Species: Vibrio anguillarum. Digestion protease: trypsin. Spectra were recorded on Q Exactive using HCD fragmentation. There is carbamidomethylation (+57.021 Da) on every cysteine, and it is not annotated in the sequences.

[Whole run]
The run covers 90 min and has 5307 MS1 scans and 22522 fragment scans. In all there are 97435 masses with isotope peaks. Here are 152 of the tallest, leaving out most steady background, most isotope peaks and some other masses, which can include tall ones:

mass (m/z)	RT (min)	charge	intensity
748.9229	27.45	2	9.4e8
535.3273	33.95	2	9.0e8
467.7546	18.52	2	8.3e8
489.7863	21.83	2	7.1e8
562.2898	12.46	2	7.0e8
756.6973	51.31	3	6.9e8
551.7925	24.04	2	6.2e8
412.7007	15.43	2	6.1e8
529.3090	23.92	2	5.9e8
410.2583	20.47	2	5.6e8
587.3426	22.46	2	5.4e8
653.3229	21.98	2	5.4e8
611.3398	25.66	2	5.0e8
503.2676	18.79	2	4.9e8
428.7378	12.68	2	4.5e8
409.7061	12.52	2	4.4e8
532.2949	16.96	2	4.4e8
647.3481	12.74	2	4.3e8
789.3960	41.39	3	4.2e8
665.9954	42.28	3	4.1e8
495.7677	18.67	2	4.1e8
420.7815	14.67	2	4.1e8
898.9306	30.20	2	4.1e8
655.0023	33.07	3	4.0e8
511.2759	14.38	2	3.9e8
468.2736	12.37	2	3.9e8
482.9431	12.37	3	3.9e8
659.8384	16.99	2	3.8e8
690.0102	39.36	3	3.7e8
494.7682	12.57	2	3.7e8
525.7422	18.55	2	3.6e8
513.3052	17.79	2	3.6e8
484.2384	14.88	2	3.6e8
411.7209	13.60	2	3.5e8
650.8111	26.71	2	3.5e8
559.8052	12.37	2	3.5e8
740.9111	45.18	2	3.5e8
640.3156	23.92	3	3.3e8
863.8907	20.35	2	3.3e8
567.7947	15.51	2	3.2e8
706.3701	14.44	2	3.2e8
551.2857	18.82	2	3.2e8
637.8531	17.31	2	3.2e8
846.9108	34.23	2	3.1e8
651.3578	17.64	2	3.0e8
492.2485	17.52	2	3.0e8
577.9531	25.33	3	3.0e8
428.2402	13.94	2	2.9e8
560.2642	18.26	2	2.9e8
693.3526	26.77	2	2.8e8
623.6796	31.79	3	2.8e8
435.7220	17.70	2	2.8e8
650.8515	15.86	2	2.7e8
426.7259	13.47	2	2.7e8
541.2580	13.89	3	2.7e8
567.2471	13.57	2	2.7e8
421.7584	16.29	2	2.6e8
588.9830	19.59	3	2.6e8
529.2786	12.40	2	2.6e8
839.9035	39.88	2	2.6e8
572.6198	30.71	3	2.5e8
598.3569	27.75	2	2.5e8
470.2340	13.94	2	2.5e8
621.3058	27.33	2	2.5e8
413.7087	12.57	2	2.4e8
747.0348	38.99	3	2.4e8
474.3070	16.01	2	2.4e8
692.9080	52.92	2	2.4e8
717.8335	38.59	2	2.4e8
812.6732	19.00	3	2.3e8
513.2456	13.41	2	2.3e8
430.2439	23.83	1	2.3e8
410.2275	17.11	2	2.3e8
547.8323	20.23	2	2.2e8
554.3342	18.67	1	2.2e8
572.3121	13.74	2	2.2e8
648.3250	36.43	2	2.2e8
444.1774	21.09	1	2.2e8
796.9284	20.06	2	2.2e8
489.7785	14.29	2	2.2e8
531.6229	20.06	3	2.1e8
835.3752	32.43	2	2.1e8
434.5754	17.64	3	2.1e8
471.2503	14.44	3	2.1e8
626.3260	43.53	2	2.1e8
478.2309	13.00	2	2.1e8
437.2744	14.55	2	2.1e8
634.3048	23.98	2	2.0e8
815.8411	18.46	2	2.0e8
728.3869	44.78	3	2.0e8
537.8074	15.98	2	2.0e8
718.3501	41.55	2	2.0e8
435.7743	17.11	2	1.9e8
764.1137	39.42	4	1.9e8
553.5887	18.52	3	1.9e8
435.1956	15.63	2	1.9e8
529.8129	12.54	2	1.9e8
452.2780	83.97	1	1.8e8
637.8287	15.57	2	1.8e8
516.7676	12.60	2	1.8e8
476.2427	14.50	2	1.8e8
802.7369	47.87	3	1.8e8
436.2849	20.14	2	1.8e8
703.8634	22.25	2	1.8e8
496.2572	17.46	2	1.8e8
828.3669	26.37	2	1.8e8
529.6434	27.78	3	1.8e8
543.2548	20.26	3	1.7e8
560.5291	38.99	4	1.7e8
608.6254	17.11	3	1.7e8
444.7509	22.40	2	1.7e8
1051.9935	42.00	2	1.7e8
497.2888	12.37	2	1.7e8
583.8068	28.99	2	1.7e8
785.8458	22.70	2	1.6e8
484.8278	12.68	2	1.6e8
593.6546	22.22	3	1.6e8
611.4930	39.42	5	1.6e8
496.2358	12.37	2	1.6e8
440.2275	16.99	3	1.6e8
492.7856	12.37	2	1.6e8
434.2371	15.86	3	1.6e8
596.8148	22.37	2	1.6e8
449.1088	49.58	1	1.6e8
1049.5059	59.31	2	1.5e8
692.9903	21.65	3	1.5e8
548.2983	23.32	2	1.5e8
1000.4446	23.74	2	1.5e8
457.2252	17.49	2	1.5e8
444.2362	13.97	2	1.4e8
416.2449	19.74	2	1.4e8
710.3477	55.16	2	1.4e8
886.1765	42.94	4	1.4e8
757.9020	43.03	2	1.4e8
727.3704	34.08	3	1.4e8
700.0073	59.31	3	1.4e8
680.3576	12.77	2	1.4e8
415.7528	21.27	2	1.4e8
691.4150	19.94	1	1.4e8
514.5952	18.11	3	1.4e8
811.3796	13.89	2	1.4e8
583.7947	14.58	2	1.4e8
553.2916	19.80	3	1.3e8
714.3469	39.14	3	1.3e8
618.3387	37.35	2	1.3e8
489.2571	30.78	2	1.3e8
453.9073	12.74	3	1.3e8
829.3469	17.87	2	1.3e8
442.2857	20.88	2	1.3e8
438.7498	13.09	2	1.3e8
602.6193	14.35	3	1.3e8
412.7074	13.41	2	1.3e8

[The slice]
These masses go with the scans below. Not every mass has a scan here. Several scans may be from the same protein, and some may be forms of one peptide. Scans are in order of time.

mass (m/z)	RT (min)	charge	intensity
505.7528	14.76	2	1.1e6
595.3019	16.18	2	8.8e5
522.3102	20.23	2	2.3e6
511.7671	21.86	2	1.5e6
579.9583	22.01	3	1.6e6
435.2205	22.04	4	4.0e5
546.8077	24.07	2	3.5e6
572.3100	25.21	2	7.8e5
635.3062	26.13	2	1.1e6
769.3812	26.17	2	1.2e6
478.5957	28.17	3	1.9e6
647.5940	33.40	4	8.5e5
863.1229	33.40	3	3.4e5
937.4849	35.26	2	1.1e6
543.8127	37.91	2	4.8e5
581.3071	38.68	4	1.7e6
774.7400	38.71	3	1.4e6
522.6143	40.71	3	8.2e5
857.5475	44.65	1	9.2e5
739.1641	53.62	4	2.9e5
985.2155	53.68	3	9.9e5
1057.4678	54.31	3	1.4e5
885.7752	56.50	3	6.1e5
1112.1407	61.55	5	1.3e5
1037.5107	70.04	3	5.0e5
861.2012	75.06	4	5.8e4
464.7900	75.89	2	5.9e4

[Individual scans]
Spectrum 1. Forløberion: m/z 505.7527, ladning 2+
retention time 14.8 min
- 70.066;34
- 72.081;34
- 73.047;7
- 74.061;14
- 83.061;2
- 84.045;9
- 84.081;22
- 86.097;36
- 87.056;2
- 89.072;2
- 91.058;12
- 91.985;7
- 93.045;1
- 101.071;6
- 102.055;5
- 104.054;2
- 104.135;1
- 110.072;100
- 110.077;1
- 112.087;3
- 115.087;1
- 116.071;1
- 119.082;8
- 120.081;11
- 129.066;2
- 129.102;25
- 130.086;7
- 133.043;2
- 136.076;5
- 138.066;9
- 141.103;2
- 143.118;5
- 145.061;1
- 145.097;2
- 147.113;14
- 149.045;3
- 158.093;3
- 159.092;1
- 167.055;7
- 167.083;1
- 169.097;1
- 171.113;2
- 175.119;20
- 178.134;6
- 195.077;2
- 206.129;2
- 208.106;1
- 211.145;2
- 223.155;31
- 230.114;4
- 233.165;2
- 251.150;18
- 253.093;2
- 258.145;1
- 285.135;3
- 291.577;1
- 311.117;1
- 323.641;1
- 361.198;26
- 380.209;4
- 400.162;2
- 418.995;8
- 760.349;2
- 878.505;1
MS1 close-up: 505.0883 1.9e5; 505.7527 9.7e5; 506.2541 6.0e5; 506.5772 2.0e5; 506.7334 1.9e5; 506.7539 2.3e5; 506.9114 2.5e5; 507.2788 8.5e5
Peak labels: no assignments
Best hit: none found

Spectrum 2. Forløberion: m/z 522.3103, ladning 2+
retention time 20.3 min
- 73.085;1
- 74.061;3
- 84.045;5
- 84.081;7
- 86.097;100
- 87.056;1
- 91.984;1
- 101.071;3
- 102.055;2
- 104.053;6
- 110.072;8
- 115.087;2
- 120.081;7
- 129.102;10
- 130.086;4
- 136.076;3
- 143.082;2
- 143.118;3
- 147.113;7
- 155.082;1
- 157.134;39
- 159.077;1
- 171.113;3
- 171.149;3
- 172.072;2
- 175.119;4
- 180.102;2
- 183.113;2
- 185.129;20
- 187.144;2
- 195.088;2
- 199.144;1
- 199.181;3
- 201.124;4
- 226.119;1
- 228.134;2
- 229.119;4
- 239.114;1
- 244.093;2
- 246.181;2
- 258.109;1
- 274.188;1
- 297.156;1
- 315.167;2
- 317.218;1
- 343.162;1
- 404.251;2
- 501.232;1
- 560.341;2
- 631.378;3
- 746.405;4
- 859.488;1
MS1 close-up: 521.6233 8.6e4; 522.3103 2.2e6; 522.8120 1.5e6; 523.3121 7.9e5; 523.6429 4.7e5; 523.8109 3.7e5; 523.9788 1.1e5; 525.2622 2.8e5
Peak labels: 147.113 (y_1 +K), 246.181 (y_2 +V), 317.218 (y_3 +A), 404.251 (y_4 +S), 560.341 (y_6 +GV), 631.378 (y_7 +A), 746.405 (y_8 +D), 859.488 (y_9 +I), 185.129 (b_2 +AL), 129.102 (y_1-H2O), 130.086 (y_1-NH3), 157.134 (a_2), 143.118 (AV-CO internal), 159.077 (SA internal), 171.113 (AV internal), 201.124 (ID-CO internal), 228.134 (AGV internal), 229.119 (ID internal), 244.093 (DAG internal), 315.167 (AGVS internal), 343.162 (DAGV internal), 84.081 (K-NH3 immonium), 86.097 (L/I immonium)
Best hit: ALIDAGVSAVK 99%

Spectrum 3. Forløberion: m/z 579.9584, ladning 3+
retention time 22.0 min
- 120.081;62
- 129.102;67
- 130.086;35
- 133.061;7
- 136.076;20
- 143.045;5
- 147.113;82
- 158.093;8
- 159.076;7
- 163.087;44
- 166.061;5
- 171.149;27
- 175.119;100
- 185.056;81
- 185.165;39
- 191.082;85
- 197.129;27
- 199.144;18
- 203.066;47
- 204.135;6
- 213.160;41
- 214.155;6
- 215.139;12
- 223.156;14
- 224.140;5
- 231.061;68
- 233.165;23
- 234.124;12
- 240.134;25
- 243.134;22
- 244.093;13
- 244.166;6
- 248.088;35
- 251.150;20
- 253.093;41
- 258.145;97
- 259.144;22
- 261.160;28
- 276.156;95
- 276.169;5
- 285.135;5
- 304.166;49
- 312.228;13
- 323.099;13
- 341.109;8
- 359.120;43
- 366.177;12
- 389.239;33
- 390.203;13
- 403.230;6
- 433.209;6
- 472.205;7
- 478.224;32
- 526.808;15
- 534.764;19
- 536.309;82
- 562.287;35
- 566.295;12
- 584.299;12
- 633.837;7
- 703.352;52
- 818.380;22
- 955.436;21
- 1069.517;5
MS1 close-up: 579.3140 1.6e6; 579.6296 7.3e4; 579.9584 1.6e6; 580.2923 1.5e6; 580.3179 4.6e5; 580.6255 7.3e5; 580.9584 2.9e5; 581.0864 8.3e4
Peak labels: 175.119 (y_1 +R), 403.230 (y_3 +LD), 566.295 (y_4 +Y), 703.352 (y_5 +H), 818.380 (y_6 +D), 955.436 (y_7 +H), 478.224 (y_7^2), 534.764 (y_8^2 +L), 584.299 (y_9^2 +V), 633.837 (y_10^2 +V), 231.061 (b_2 +DD), 359.120 (b_3 +Q), 472.205 (b_4 +L), 158.093 (y_1-NH3), 341.109 (b_3-H2O), 203.066 (a_2), 312.228 (LVV internal), 366.177 (LHD internal), 136.076 (Y immonium)
Best hit: DDQLVVLHDHYLDR 99%

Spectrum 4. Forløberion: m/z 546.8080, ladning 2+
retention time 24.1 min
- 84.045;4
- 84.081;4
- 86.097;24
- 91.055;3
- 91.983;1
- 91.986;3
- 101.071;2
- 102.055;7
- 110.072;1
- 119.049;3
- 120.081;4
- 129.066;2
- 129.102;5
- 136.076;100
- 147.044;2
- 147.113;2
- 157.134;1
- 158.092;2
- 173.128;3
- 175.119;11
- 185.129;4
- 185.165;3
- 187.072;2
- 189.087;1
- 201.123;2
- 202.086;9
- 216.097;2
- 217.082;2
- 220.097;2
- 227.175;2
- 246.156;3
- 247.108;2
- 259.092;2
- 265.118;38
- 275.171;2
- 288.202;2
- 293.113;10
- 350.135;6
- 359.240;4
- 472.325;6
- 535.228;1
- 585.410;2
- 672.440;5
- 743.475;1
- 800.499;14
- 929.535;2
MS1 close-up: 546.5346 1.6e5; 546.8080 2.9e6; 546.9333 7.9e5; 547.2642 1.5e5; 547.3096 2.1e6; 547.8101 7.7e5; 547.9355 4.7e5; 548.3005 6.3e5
Peak labels: 175.119 (y_1 +R), 246.156 (y_2 +A), 359.240 (y_3 +L), 472.325 (y_4 +L), 585.410 (y_5 +I), 672.440 (y_6 +S), 743.475 (y_7 +A), 800.499 (y_8 +G), 929.535 (y_9 +E), 293.113 (b_2 +YE), 350.135 (b_3 +G), 158.092 (y_1-NH3), 265.118 (a_2), 101.071 (GA-CO internal), 129.066 (GA internal), 157.134 (LA-CO internal), 173.128 (SI-CO internal), 185.129 (LA internal), 187.072 (EG internal), 201.123 (SI internal), 216.097 (GAS internal), 227.175 (IL internal), 84.045 (E-H2O immonium), 86.097 (L/I immonium), 102.055 (E immonium), 136.076 (Y immonium)
Best hit: YEGASILLAR 99%

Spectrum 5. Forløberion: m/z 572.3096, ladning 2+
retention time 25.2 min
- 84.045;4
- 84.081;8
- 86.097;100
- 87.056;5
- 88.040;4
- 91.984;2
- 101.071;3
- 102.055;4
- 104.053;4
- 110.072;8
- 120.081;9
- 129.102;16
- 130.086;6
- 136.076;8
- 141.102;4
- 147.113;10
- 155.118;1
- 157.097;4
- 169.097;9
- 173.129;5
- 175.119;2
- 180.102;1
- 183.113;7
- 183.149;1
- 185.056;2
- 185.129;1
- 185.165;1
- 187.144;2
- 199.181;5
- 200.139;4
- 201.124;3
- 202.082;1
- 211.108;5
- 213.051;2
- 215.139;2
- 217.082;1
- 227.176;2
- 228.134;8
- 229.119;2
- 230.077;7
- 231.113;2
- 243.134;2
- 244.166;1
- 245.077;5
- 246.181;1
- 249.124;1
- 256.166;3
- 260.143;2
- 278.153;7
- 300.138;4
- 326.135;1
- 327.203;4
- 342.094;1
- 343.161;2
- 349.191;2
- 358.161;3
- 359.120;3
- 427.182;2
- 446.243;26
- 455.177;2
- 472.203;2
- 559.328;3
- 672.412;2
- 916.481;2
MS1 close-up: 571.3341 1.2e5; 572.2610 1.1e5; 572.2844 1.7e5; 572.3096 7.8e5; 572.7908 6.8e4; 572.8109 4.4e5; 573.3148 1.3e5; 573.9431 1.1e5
Peak labels: 147.113 (y_1 +K), 278.153 (y_2 +M), 349.191 (y_3 +A), 446.243 (y_4 +P), 559.328 (y_5 +L), 672.412 (y_6 +L), 916.481 (y_8 +DE), 228.134 (b_2 +IN), 343.161 (b_3 +D), 472.203 (b_4 +E), 129.102 (y_1-H2O), 130.086 (y_1-NH3), 260.143 (y_2-H2O), 211.108 (b_2-NH3), 326.135 (b_3-NH3), 455.177 (b_4-NH3), 200.139 (a_2), 141.102 (PA-CO internal), 169.097 (PA internal), 199.181 (LL-CO internal), 202.082 (ND-CO internal), 215.139 (EL-CO internal), 217.082 (DE-CO internal), 227.176 (LL internal), 230.077 (ND internal), 243.134 (EL internal), 245.077 (DE internal), 300.138 (PAM internal), 358.161 (DEL internal), 359.120 (NDE internal), 84.045 (E-H2O immonium), 84.081 (K-NH3 immonium), 86.097 (L/I immonium), 87.056 (N immonium), 88.040 (D immonium), 102.055 (E immonium), 104.053 (M immonium)
Best hit: INDELLPAMK 99%

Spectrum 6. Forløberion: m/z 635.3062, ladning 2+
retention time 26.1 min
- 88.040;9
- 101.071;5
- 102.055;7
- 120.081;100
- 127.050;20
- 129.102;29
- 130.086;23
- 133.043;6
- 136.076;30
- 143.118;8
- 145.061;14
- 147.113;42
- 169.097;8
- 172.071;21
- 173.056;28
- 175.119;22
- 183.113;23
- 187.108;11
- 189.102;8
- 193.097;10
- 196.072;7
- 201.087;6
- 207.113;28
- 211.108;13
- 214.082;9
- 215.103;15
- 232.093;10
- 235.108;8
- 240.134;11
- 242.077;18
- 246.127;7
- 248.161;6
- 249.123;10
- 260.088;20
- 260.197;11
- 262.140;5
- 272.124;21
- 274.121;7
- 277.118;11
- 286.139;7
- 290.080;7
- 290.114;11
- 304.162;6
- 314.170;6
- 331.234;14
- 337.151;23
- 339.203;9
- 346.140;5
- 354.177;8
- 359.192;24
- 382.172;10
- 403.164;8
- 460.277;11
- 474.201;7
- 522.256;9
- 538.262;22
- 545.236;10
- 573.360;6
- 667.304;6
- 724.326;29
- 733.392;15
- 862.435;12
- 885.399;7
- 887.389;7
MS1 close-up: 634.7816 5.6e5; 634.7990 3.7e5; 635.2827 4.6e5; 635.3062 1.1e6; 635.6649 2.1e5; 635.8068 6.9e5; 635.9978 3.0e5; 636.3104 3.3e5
Peak labels: 147.113 (y_1 +K), 262.140 (y_2 +D), 359.192 (y_3 +P), 522.256 (y_4 +Y), 885.399 (y_7 +FTD), 215.103 (b_2 +VD), 272.124 (b_3 +G), 129.102 (y_1-H2O), 130.086 (y_1-NH3), 187.108 (a_2), 286.139 (DGL internal), 88.040 (D immonium), 120.081 (F immonium), 136.076 (Y immonium)
Best hit: VDGLFTDYPDK 99%

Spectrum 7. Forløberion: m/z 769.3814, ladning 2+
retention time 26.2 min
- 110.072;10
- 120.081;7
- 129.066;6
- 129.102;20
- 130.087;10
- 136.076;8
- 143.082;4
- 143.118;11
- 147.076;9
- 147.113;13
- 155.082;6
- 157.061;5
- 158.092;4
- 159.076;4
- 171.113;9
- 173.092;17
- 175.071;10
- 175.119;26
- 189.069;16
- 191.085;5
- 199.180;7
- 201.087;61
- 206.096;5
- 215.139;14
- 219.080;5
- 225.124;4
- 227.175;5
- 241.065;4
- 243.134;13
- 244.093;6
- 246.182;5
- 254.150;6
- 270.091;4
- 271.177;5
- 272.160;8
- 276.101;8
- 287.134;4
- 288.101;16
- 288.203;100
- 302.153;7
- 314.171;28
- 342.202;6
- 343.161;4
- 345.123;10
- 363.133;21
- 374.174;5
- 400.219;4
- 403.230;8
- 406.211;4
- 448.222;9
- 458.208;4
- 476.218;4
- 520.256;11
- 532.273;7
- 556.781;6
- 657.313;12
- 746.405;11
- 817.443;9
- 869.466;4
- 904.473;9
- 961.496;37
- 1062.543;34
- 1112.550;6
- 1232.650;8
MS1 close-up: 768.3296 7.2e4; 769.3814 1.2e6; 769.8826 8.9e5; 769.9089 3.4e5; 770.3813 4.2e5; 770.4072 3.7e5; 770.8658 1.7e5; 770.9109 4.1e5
Peak labels: 175.119 (y_1 +R), 288.203 (y_2 +L), 403.230 (y_3 +D), 532.273 (y_4 +E), 746.405 (y_6 +TI), 817.443 (y_7 +A), 904.473 (y_8 +S), 961.496 (y_9 +G), 1062.543 (y_10 +T), 1232.650 (y_12 +GL), 175.071 (b_2 +SS), 363.133 (b_4 +MG), 476.218 (b_5 +L), 158.092 (y_1-NH3), 271.177 (y_2-NH3), 400.219 (y_7-H2O^2), 157.061 (b_2-H2O), 288.101 (b_3-H2O), 345.123 (b_4-H2O), 458.208 (b_5-H2O), 147.076 (a_2), 448.222 (a_5), 143.118 (GL-CO internal), 155.082 (AT-H2O internal), 159.076 (TG internal), 171.113 (GL internal), 173.092 (AT internal), 189.069 (MG internal), 191.085 (SM-CO internal), 215.139 (LT internal), 219.080 (SM internal), 225.124 (IE-H2O internal), 243.134 (IE internal), 254.150 (GLT-H2O internal), 272.160 (GLT internal), 276.101 (SMG internal), 302.153 (MGL internal)
Best hit: SSMGLTGSATIEDLR 99%

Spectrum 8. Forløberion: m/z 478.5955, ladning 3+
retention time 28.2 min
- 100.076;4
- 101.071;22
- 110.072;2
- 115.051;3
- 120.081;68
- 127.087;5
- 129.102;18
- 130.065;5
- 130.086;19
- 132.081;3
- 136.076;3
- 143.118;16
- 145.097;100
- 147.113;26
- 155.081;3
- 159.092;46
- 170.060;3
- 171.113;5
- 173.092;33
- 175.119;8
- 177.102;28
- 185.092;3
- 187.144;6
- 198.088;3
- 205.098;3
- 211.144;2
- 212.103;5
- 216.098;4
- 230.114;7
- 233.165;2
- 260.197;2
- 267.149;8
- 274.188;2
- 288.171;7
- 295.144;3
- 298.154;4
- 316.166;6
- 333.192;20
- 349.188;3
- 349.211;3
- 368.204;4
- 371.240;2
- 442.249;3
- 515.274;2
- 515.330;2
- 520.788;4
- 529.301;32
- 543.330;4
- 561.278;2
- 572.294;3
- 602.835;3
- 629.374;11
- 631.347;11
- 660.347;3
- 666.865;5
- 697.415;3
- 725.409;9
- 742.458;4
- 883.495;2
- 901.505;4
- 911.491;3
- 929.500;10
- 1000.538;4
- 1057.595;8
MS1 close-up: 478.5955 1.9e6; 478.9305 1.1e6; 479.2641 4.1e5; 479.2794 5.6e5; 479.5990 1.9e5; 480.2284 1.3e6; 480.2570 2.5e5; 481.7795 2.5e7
Peak labels: 147.113 (y_1 +K), 333.192 (y_2 +W), 543.330 (y_4 +PL), 1057.595 (y_8), 529.301 (y_8^2), 602.835 (y_9^2 +F), 631.347 (y_10^2 +G), 666.865 (y_11^2 +A), 173.092 (b_2 +TA), 230.114 (b_3 +G), 129.102 (y_1-H2O), 130.086 (y_1-NH3), 316.166 (y_2-NH3), 520.788 (y_8-NH3^2), 155.081 (b_2-H2O), 212.103 (b_3-H2O), 145.097 (a_2), 177.102 (GF-CO internal), 205.098 (GF internal), 211.144 (PL internal), 368.204 (PNR internal), 515.274 (FPNR internal), 725.409 (PNRFPL internal), 120.081 (F immonium), 159.092 (W immonium)
Best hit: TAGFPNRFPLWK 99%

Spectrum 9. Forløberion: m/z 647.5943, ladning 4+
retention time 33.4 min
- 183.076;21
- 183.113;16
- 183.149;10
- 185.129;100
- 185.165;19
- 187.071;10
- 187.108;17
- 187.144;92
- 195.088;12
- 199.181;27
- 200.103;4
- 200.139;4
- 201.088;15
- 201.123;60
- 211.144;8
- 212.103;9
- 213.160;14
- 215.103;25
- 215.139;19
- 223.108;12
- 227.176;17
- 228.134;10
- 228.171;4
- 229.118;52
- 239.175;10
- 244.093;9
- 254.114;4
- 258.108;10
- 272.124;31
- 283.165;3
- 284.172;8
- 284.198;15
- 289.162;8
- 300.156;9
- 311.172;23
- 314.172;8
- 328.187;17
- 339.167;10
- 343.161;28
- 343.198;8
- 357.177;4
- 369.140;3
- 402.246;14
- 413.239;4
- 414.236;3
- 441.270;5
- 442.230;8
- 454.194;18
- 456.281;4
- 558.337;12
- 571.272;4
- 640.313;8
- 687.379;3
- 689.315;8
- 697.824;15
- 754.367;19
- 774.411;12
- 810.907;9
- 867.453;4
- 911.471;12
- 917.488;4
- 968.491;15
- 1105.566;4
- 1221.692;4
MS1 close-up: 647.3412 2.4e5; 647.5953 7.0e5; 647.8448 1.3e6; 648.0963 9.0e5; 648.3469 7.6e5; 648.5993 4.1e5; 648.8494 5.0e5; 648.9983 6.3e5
Peak labels: 289.162 (y_2 +NR), 402.246 (y_3 +L), 558.337 (y_5 +GV), 687.379 (y_6 +E), 774.411 (y_7 +S), 911.471 (y_8 +H), 968.491 (y_9 +G), 640.313 (y_12^2 +SSH), 697.824 (y_13^2 +D), 754.367 (y_14^2 +I), 810.907 (y_15^2 +L), 867.453 (y_16^2 +L), 185.129 (b_2 +AL), 284.198 (b_3 +V), 413.239 (b_4 +E), 689.315 (y_13-NH3^2), 228.134 (AGV internal), 258.108 (EAG internal), 272.124 (GVD internal), 300.156 (VEA internal), 314.172 (VDV internal), 328.187 (DVL internal), 343.161 (AGVD internal), 357.177 (VEAG internal), 441.270 (DVLL internal)
Best hit: ALVEAGVDVLLIDSSHGHSEGVLNR 99%

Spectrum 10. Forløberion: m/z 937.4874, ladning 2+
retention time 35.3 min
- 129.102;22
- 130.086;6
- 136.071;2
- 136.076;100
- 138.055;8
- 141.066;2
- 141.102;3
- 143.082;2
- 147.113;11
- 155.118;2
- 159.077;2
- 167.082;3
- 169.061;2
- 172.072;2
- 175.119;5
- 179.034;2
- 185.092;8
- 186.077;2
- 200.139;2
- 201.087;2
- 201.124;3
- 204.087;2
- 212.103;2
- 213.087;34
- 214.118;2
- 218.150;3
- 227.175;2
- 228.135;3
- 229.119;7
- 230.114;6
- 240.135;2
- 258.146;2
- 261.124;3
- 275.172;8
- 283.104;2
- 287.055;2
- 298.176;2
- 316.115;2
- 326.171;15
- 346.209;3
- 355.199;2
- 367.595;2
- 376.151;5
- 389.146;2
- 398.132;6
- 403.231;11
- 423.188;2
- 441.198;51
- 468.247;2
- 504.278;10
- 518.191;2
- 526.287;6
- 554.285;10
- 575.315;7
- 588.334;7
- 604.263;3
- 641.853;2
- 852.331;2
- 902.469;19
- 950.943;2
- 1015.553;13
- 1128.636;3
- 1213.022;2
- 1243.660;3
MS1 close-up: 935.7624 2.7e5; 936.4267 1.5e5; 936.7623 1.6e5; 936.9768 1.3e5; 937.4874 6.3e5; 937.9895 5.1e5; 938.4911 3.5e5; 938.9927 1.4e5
Peak labels: 147.113 (y_1 +K), 218.150 (y_2 +A), 275.172 (y_3 +G), 346.209 (y_4 +A), 403.231 (y_5 +G), 504.278 (y_6 +T), 575.315 (y_7 +A), 902.469 (y_11), 1015.553 (y_12 +I), 1128.636 (y_13 +I), 1243.660 (y_14 +D), 143.082 (b_2 +AA), 129.102 (y_1-H2O), 130.086 (y_1-NH3), 200.139 (y_2-H2O), 201.124 (y_2-NH3), 258.146 (y_3-NH3), 141.066 (TG-H2O internal), 159.077 (TG internal), 172.072 (GN internal), 185.092 (PD-CO internal), 212.103 (ATG-H2O internal), 213.087 (PD internal), 214.118 (NV internal), 227.175 (II internal), 228.135 (IGG internal), 229.119 (DL internal), 230.114 (ATG internal), 261.124 (YP internal), 326.171 (PDL internal), 376.151 (YPD internal), 441.198 (PDLD internal), 554.285 (PDLDI internal), 136.076 (Y immonium)
Best hit: AAYPDLDIIGGNVATGAGAK 98%

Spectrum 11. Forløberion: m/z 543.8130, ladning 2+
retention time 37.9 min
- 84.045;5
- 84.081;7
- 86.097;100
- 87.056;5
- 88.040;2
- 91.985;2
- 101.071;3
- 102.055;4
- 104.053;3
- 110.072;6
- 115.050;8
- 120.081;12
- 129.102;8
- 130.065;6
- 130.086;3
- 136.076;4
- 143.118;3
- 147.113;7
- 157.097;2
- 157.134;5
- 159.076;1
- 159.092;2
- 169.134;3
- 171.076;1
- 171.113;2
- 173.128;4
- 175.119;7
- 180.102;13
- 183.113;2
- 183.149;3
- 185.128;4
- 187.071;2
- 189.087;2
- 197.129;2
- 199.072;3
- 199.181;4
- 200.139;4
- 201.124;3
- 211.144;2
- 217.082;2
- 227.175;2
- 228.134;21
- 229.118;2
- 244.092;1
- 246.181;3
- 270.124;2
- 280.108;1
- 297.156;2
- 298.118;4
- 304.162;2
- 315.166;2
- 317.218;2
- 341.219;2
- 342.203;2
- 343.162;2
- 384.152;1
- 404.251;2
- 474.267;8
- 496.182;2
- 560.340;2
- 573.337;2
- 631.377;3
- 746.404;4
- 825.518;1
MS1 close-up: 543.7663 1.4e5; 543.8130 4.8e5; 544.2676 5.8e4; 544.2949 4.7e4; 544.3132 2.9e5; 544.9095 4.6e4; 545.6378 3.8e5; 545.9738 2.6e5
Relative to scan 2, the neutral mass is about 43.01 Da heavier. Recurring here: that scan's y_1, y_2, y_3, y_4, y_6, y_7 and y_8. Shifted by that mass: scan 2's b_2 to 228.134.
Peak labels: 147.113 (y_1 +K), 246.181 (y_2 +V), 317.218 (y_3 +A), 404.251 (y_4 +S), 560.340 (y_6 +GV), 631.377 (y_7 +A), 746.404 (y_8 +D), 115.050 (b_1 +(carb)-A), 228.134 (b_2 +L), 341.219 (b_3 +I), 129.102 (y_1-H2O), 130.086 (y_1-NH3), 87.056 (a_1), 200.139 (a_2), 143.118 (AV-CO internal), 157.097 (GV internal), 159.076 (SA internal), 171.113 (AV internal), 187.071 (DA internal), 199.181 (LI-CO internal), 201.124 (ID-CO internal), 227.175 (LI internal), 229.118 (ID internal), 244.092 (DAG internal), 315.166 (AGVS internal), 342.203 (LID internal), 343.162 (DAGV internal), 84.081 (K-NH3 immonium), 86.097 (L/I immonium), 88.040 (D immonium)
Best hit: (carb)-ALIDAGVSAVK 90%

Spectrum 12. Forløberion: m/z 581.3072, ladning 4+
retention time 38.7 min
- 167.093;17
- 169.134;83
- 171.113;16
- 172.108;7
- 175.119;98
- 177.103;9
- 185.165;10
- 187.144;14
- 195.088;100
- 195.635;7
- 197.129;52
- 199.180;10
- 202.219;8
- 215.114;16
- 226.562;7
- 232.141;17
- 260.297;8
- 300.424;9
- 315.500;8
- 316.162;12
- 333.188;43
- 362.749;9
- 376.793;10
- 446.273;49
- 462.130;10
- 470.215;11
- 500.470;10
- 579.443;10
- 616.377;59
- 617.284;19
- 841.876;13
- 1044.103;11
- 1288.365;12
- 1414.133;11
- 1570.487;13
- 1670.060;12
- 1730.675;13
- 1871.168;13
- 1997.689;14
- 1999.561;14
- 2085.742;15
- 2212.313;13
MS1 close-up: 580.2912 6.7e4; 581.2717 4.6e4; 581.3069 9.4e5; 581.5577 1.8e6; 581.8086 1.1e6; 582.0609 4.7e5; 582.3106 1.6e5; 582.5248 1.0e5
Peak labels: 175.119 (y_1 +R), 232.141 (y_2 +G), 333.188 (y_3 +T), 446.273 (y_4 +I), 616.377 (y_6 +GI), 195.088 (b_2 +HG), 470.215 (b_5 +FAG), 617.284 (b_6 +F), 215.114 (y_2-NH3), 316.162 (y_3-NH3), 167.093 (a_2), 169.134 (PV-CO internal), 171.113 (GI internal), 197.129 (PV internal)
Best hit: HGFAGFPVVSDHNELVGIITGR 90%

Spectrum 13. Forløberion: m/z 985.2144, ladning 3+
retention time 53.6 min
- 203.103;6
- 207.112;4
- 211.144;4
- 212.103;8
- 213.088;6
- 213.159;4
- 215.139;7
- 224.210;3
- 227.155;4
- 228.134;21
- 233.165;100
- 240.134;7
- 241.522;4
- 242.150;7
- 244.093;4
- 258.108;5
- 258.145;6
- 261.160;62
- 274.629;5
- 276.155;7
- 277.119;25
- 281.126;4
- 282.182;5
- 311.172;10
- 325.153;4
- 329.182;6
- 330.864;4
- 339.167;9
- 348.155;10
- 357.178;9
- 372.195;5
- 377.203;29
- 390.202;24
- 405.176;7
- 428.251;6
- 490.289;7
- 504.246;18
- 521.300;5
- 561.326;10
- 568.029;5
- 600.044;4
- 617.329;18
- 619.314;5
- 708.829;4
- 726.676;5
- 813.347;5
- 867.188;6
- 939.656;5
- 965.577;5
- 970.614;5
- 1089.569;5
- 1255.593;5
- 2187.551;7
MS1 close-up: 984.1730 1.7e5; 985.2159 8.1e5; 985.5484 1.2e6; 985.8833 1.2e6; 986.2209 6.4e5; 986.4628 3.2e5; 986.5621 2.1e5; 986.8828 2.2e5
Peak labels: 276.155 (y_2 +EK), 377.203 (y_3 +T), 490.289 (y_4 +L), 561.326 (y_5 +A), 261.160 (b_2 +IF), 390.202 (b_3 +E), 617.329 (b_6 +AGV), 258.145 (y_2-H2O), 372.195 (b_3-H2O), 233.165 (a_2), 213.088 (PD internal), 213.159 (VI internal), 215.139 (TI internal), 228.134 (AGV internal), 242.150 (IQ internal), 244.093 (QD internal), 258.108 (EAG internal), 277.119 (FE internal), 348.155 (FEA internal), 357.178 (IQD internal), 405.176 (FEAG internal)
Best hit: IFEAGVVTAPVTVRPDATIQDVIALTEK 90%

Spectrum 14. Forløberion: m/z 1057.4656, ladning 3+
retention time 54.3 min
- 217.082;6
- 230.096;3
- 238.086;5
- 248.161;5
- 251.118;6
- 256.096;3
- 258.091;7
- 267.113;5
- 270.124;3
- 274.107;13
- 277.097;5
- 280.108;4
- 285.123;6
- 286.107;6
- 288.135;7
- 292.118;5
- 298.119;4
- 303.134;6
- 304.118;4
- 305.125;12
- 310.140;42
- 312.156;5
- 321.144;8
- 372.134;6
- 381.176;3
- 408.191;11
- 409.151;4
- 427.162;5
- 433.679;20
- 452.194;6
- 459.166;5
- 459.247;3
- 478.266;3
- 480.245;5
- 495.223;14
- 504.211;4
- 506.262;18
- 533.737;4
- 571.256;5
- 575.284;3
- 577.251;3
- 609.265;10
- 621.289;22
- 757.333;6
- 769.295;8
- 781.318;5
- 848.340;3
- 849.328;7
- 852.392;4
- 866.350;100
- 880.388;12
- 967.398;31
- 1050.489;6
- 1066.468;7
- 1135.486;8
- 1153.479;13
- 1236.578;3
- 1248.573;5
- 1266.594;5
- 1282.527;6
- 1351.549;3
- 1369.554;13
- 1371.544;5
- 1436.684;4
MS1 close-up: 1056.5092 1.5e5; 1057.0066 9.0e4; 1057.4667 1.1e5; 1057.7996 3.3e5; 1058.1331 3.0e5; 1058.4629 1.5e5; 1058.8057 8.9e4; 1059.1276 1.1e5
Peak labels: no assignments
Best hit: no peptide assigned

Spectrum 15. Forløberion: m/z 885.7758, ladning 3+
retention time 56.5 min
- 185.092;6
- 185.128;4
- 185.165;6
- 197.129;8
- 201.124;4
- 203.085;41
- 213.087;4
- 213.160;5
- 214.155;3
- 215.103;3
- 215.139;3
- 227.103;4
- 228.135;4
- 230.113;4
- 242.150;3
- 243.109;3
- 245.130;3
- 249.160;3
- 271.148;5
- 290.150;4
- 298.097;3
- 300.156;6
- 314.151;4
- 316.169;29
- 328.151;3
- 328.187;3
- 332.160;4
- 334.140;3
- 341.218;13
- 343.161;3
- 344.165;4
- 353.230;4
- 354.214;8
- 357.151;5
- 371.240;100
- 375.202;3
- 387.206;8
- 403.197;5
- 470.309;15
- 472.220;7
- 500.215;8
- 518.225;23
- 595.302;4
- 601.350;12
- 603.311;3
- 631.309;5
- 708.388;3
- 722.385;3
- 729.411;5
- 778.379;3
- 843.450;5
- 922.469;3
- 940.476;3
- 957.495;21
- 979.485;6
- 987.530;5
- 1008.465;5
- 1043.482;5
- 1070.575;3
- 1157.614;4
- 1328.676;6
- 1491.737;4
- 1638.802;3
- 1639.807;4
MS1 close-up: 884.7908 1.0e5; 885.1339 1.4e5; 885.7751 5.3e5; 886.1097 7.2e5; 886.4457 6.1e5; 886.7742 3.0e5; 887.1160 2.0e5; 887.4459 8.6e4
Peak labels: 371.240 (y_3 +PVR), 470.309 (y_4 +V), 601.350 (y_5 +M), 729.411 (y_6 +Q), 843.450 (y_7 +N), 957.495 (y_8 +N), 1070.575 (y_9 +I), 1157.614 (y_10 +S), 1328.676 (y_12 +GN), 1491.737 (y_13 +Y), 1638.802 (y_14 +F), 203.085 (b_2 +AM), 316.169 (b_3 +I), 387.206 (b_4 +A), 353.230 (y_3-H2O), 354.214 (y_3-NH3), 940.476 (y_8-NH3), 185.092 (PS internal), 185.128 (IA internal), 197.129 (VP internal), 201.124 (SI internal), 228.135 (IN internal), 243.109 (NQ internal), 245.130 (MI internal), 300.156 (ADI internal), 314.151 (PSF-H2O internal), 332.160 (PSF internal), 334.140 (FAD internal), 357.151 (NNQ internal), 403.197 (APSF internal), 518.225 (PSFAD internal), 631.309 (PSFADI internal), 1639.807 (y_14 iso1)
Best hit: AMIAPSFADIFYGNSINNQMVPVR 99%

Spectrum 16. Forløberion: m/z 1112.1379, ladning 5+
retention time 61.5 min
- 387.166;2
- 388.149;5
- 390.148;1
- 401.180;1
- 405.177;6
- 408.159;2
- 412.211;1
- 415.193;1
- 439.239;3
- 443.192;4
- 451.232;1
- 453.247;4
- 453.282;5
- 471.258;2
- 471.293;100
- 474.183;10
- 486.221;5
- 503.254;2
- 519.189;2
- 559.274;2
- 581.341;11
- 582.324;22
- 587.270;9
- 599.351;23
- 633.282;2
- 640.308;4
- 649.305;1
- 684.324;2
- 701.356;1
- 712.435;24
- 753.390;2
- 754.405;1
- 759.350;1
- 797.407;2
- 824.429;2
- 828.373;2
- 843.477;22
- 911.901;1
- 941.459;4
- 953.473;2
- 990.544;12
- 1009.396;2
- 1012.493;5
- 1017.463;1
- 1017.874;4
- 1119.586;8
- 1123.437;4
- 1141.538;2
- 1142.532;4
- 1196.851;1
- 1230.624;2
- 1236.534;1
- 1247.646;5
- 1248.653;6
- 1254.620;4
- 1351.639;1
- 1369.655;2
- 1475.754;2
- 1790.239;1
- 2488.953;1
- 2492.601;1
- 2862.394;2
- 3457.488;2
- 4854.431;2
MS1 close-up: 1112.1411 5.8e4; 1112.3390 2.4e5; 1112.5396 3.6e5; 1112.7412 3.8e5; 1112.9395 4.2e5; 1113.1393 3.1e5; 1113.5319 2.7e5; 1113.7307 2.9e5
Peak labels: no assignments
Best hit: unknown

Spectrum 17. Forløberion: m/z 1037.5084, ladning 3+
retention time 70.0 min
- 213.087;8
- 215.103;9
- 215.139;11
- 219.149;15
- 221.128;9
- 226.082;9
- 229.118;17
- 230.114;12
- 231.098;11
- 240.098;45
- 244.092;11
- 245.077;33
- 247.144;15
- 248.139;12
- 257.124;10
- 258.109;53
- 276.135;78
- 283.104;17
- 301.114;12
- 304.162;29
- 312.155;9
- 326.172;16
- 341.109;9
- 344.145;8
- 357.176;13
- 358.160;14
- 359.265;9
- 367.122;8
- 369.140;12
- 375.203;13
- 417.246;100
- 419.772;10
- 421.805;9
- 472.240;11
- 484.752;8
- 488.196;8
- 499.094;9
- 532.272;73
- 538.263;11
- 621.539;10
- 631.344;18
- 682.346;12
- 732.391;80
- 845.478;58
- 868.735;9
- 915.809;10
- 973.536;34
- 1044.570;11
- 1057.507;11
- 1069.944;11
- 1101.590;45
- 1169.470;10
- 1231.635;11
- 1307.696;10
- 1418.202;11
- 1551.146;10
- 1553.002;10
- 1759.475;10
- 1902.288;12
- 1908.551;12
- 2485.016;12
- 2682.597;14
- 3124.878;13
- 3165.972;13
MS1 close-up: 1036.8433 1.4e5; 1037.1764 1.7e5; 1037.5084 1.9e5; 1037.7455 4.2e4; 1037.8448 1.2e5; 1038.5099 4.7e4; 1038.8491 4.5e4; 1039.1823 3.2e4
Peak labels: 304.162 (y_2 +ER), 417.246 (y_3 +L), 532.272 (y_4 +D), 631.344 (y_5 +V), 732.391 (y_6 +T), 845.478 (y_7 +L), 973.536 (y_8 +Q), 1044.570 (y_9 +A), 1101.590 (y_10 +G), 215.139 (b_2 +LT), 472.240 (b_4 +EQ), 1057.507 (b_9), 326.172 (b_3-H2O), 682.346 (b_6-H2O), 213.087 (TE-H2O internal), 215.103 (VD internal), 219.149 (FV-CO internal), 226.082 (NE-H2O internal), 229.118 (EV internal), 230.114 (EQ-CO internal), 231.098 (TE internal), 240.098 (EQ-H2O internal), 244.092 (NE internal), 245.077 (DE internal), 247.144 (FV internal), 248.139 (FQ-CO internal), 257.124 (GAQ internal), 258.109 (EQ internal), 276.135 (FQ internal), 283.104 (EGN-H2O internal), 301.114 (EGN internal), 344.145 (EVD internal), 357.176 (QEV internal), 358.160 (DEI internal), 375.203 (QFV internal), 488.196 (TEQE internal)
Best hit: LTEQEVDEIFQFVEGNEGAQLTVDLER at M+2 80%; LTEQEVDEIFQFVEGN(deam)EGAQLTVDLER at M+1 5%
Deamidation and a 13C precursor both add about 1 Da.

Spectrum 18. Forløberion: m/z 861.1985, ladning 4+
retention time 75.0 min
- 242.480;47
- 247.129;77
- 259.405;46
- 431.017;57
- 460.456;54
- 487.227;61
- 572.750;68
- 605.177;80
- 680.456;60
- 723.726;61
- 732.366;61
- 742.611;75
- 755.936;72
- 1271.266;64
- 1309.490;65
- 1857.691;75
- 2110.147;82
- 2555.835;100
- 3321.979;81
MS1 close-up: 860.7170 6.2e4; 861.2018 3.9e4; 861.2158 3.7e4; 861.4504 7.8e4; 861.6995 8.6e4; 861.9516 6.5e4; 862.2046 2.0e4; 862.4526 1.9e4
Peak labels: 732.366 (y_12^2)
Best hit: NSLTVDVM(ox)PVWALLFLYAIMSIVTHYWDK 45%

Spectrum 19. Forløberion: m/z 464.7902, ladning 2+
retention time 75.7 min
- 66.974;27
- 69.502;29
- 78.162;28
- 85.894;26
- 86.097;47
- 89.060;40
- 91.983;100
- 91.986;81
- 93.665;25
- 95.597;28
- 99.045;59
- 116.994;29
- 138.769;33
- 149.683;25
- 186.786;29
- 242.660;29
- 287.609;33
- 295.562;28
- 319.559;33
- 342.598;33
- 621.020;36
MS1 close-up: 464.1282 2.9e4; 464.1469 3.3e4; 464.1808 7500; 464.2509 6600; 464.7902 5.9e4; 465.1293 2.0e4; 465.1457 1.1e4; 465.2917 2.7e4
Peak labels: no assignments
Best hit: no peptide assigned

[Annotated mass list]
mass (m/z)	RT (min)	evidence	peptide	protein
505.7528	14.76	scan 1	no label	-
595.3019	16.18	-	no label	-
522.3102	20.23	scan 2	ALIDAGVSAVK	guaB
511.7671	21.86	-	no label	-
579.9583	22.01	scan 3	DDQLVVLHDHYLDR	glycerophosphodiester phosphodiesterase (A0AAW4B0M7)
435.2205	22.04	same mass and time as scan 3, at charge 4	DDQLVVLHDHYLDR	glycerophosphodiester phosphodiesterase (A0AAW4B0M7)
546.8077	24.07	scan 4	YEGASILLAR	leuD
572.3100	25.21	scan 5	INDELLPAMK	glycerophosphodiester phosphodiesterase (A0AAW4B0M7)
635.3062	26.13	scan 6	VDGLFTDYPDK	glycerophosphodiester phosphodiesterase (A0AAW4B0M7)
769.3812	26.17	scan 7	SSMGLTGSATIEDLR	guaB
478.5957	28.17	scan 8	TAGFPNRFPLWK	glycerophosphodiester phosphodiesterase (A0AAW4B0M7)
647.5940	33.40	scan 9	ALVEAGVDVLLIDSSHGHSEGVLNR	guaB
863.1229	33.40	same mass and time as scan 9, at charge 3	ALVEAGVDVLLIDSSHGHSEGVLNR	guaB
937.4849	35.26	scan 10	AAYPDLDIIGGNVATGAGAK	guaB
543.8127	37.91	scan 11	(carb)-ALIDAGVSAVK	guaB
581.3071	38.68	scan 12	HGFAGFPVVSDHNELVGIITGR	guaB
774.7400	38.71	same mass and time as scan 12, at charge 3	HGFAGFPVVSDHNELVGIITGR	guaB
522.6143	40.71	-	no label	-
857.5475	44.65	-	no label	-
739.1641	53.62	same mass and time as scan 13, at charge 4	IFEAGVVTAPVTVRPDATIQDVIALTEK	guaB
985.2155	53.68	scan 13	IFEAGVVTAPVTVRPDATIQDVIALTEK	guaB
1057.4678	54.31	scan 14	no label	-
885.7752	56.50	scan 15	AMIAPSFADIFYGNSINNQMVPVR	leuD
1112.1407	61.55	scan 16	no label	-
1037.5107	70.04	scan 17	LTEQEVDEIFQFVEGNEGAQLTVDLER at M+2 (uncertain)	leuD
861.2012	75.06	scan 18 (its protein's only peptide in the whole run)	NSLTVDVM(ox)PVWALLFLYAIMSIVTHYWDK (only a guess)	Uncharacterized protein (A0AAW4BG86), if the peptide is right (rests on one peptide)
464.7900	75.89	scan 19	no label	-

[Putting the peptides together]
- Scans 2, 7, 9, 10, 11, 12 and 13: 6 peptides of Inosine-5'-monophosphate dehydrogenase (guaB, A0A289G9X3). These scans cover residues 88-137, 236-260, 266-296 and 440-454 of its 487 residues.
- Scans 3, 5, 6 and 8: 4 peptides of glycerophosphodiester phosphodiesterase (EAY07_06530, A0AAW4B0M7). These scans cover residues 63-76, 122-133, 211-220 and 334-344 of its 353 residues.
- Scans 4, 15 and 17: 3 peptides of 3-isopropylmalate dehydratase small subunit (leuD, A0AAW4ATA4). These scans cover residues 67-76 and 99-149 of its 200 residues.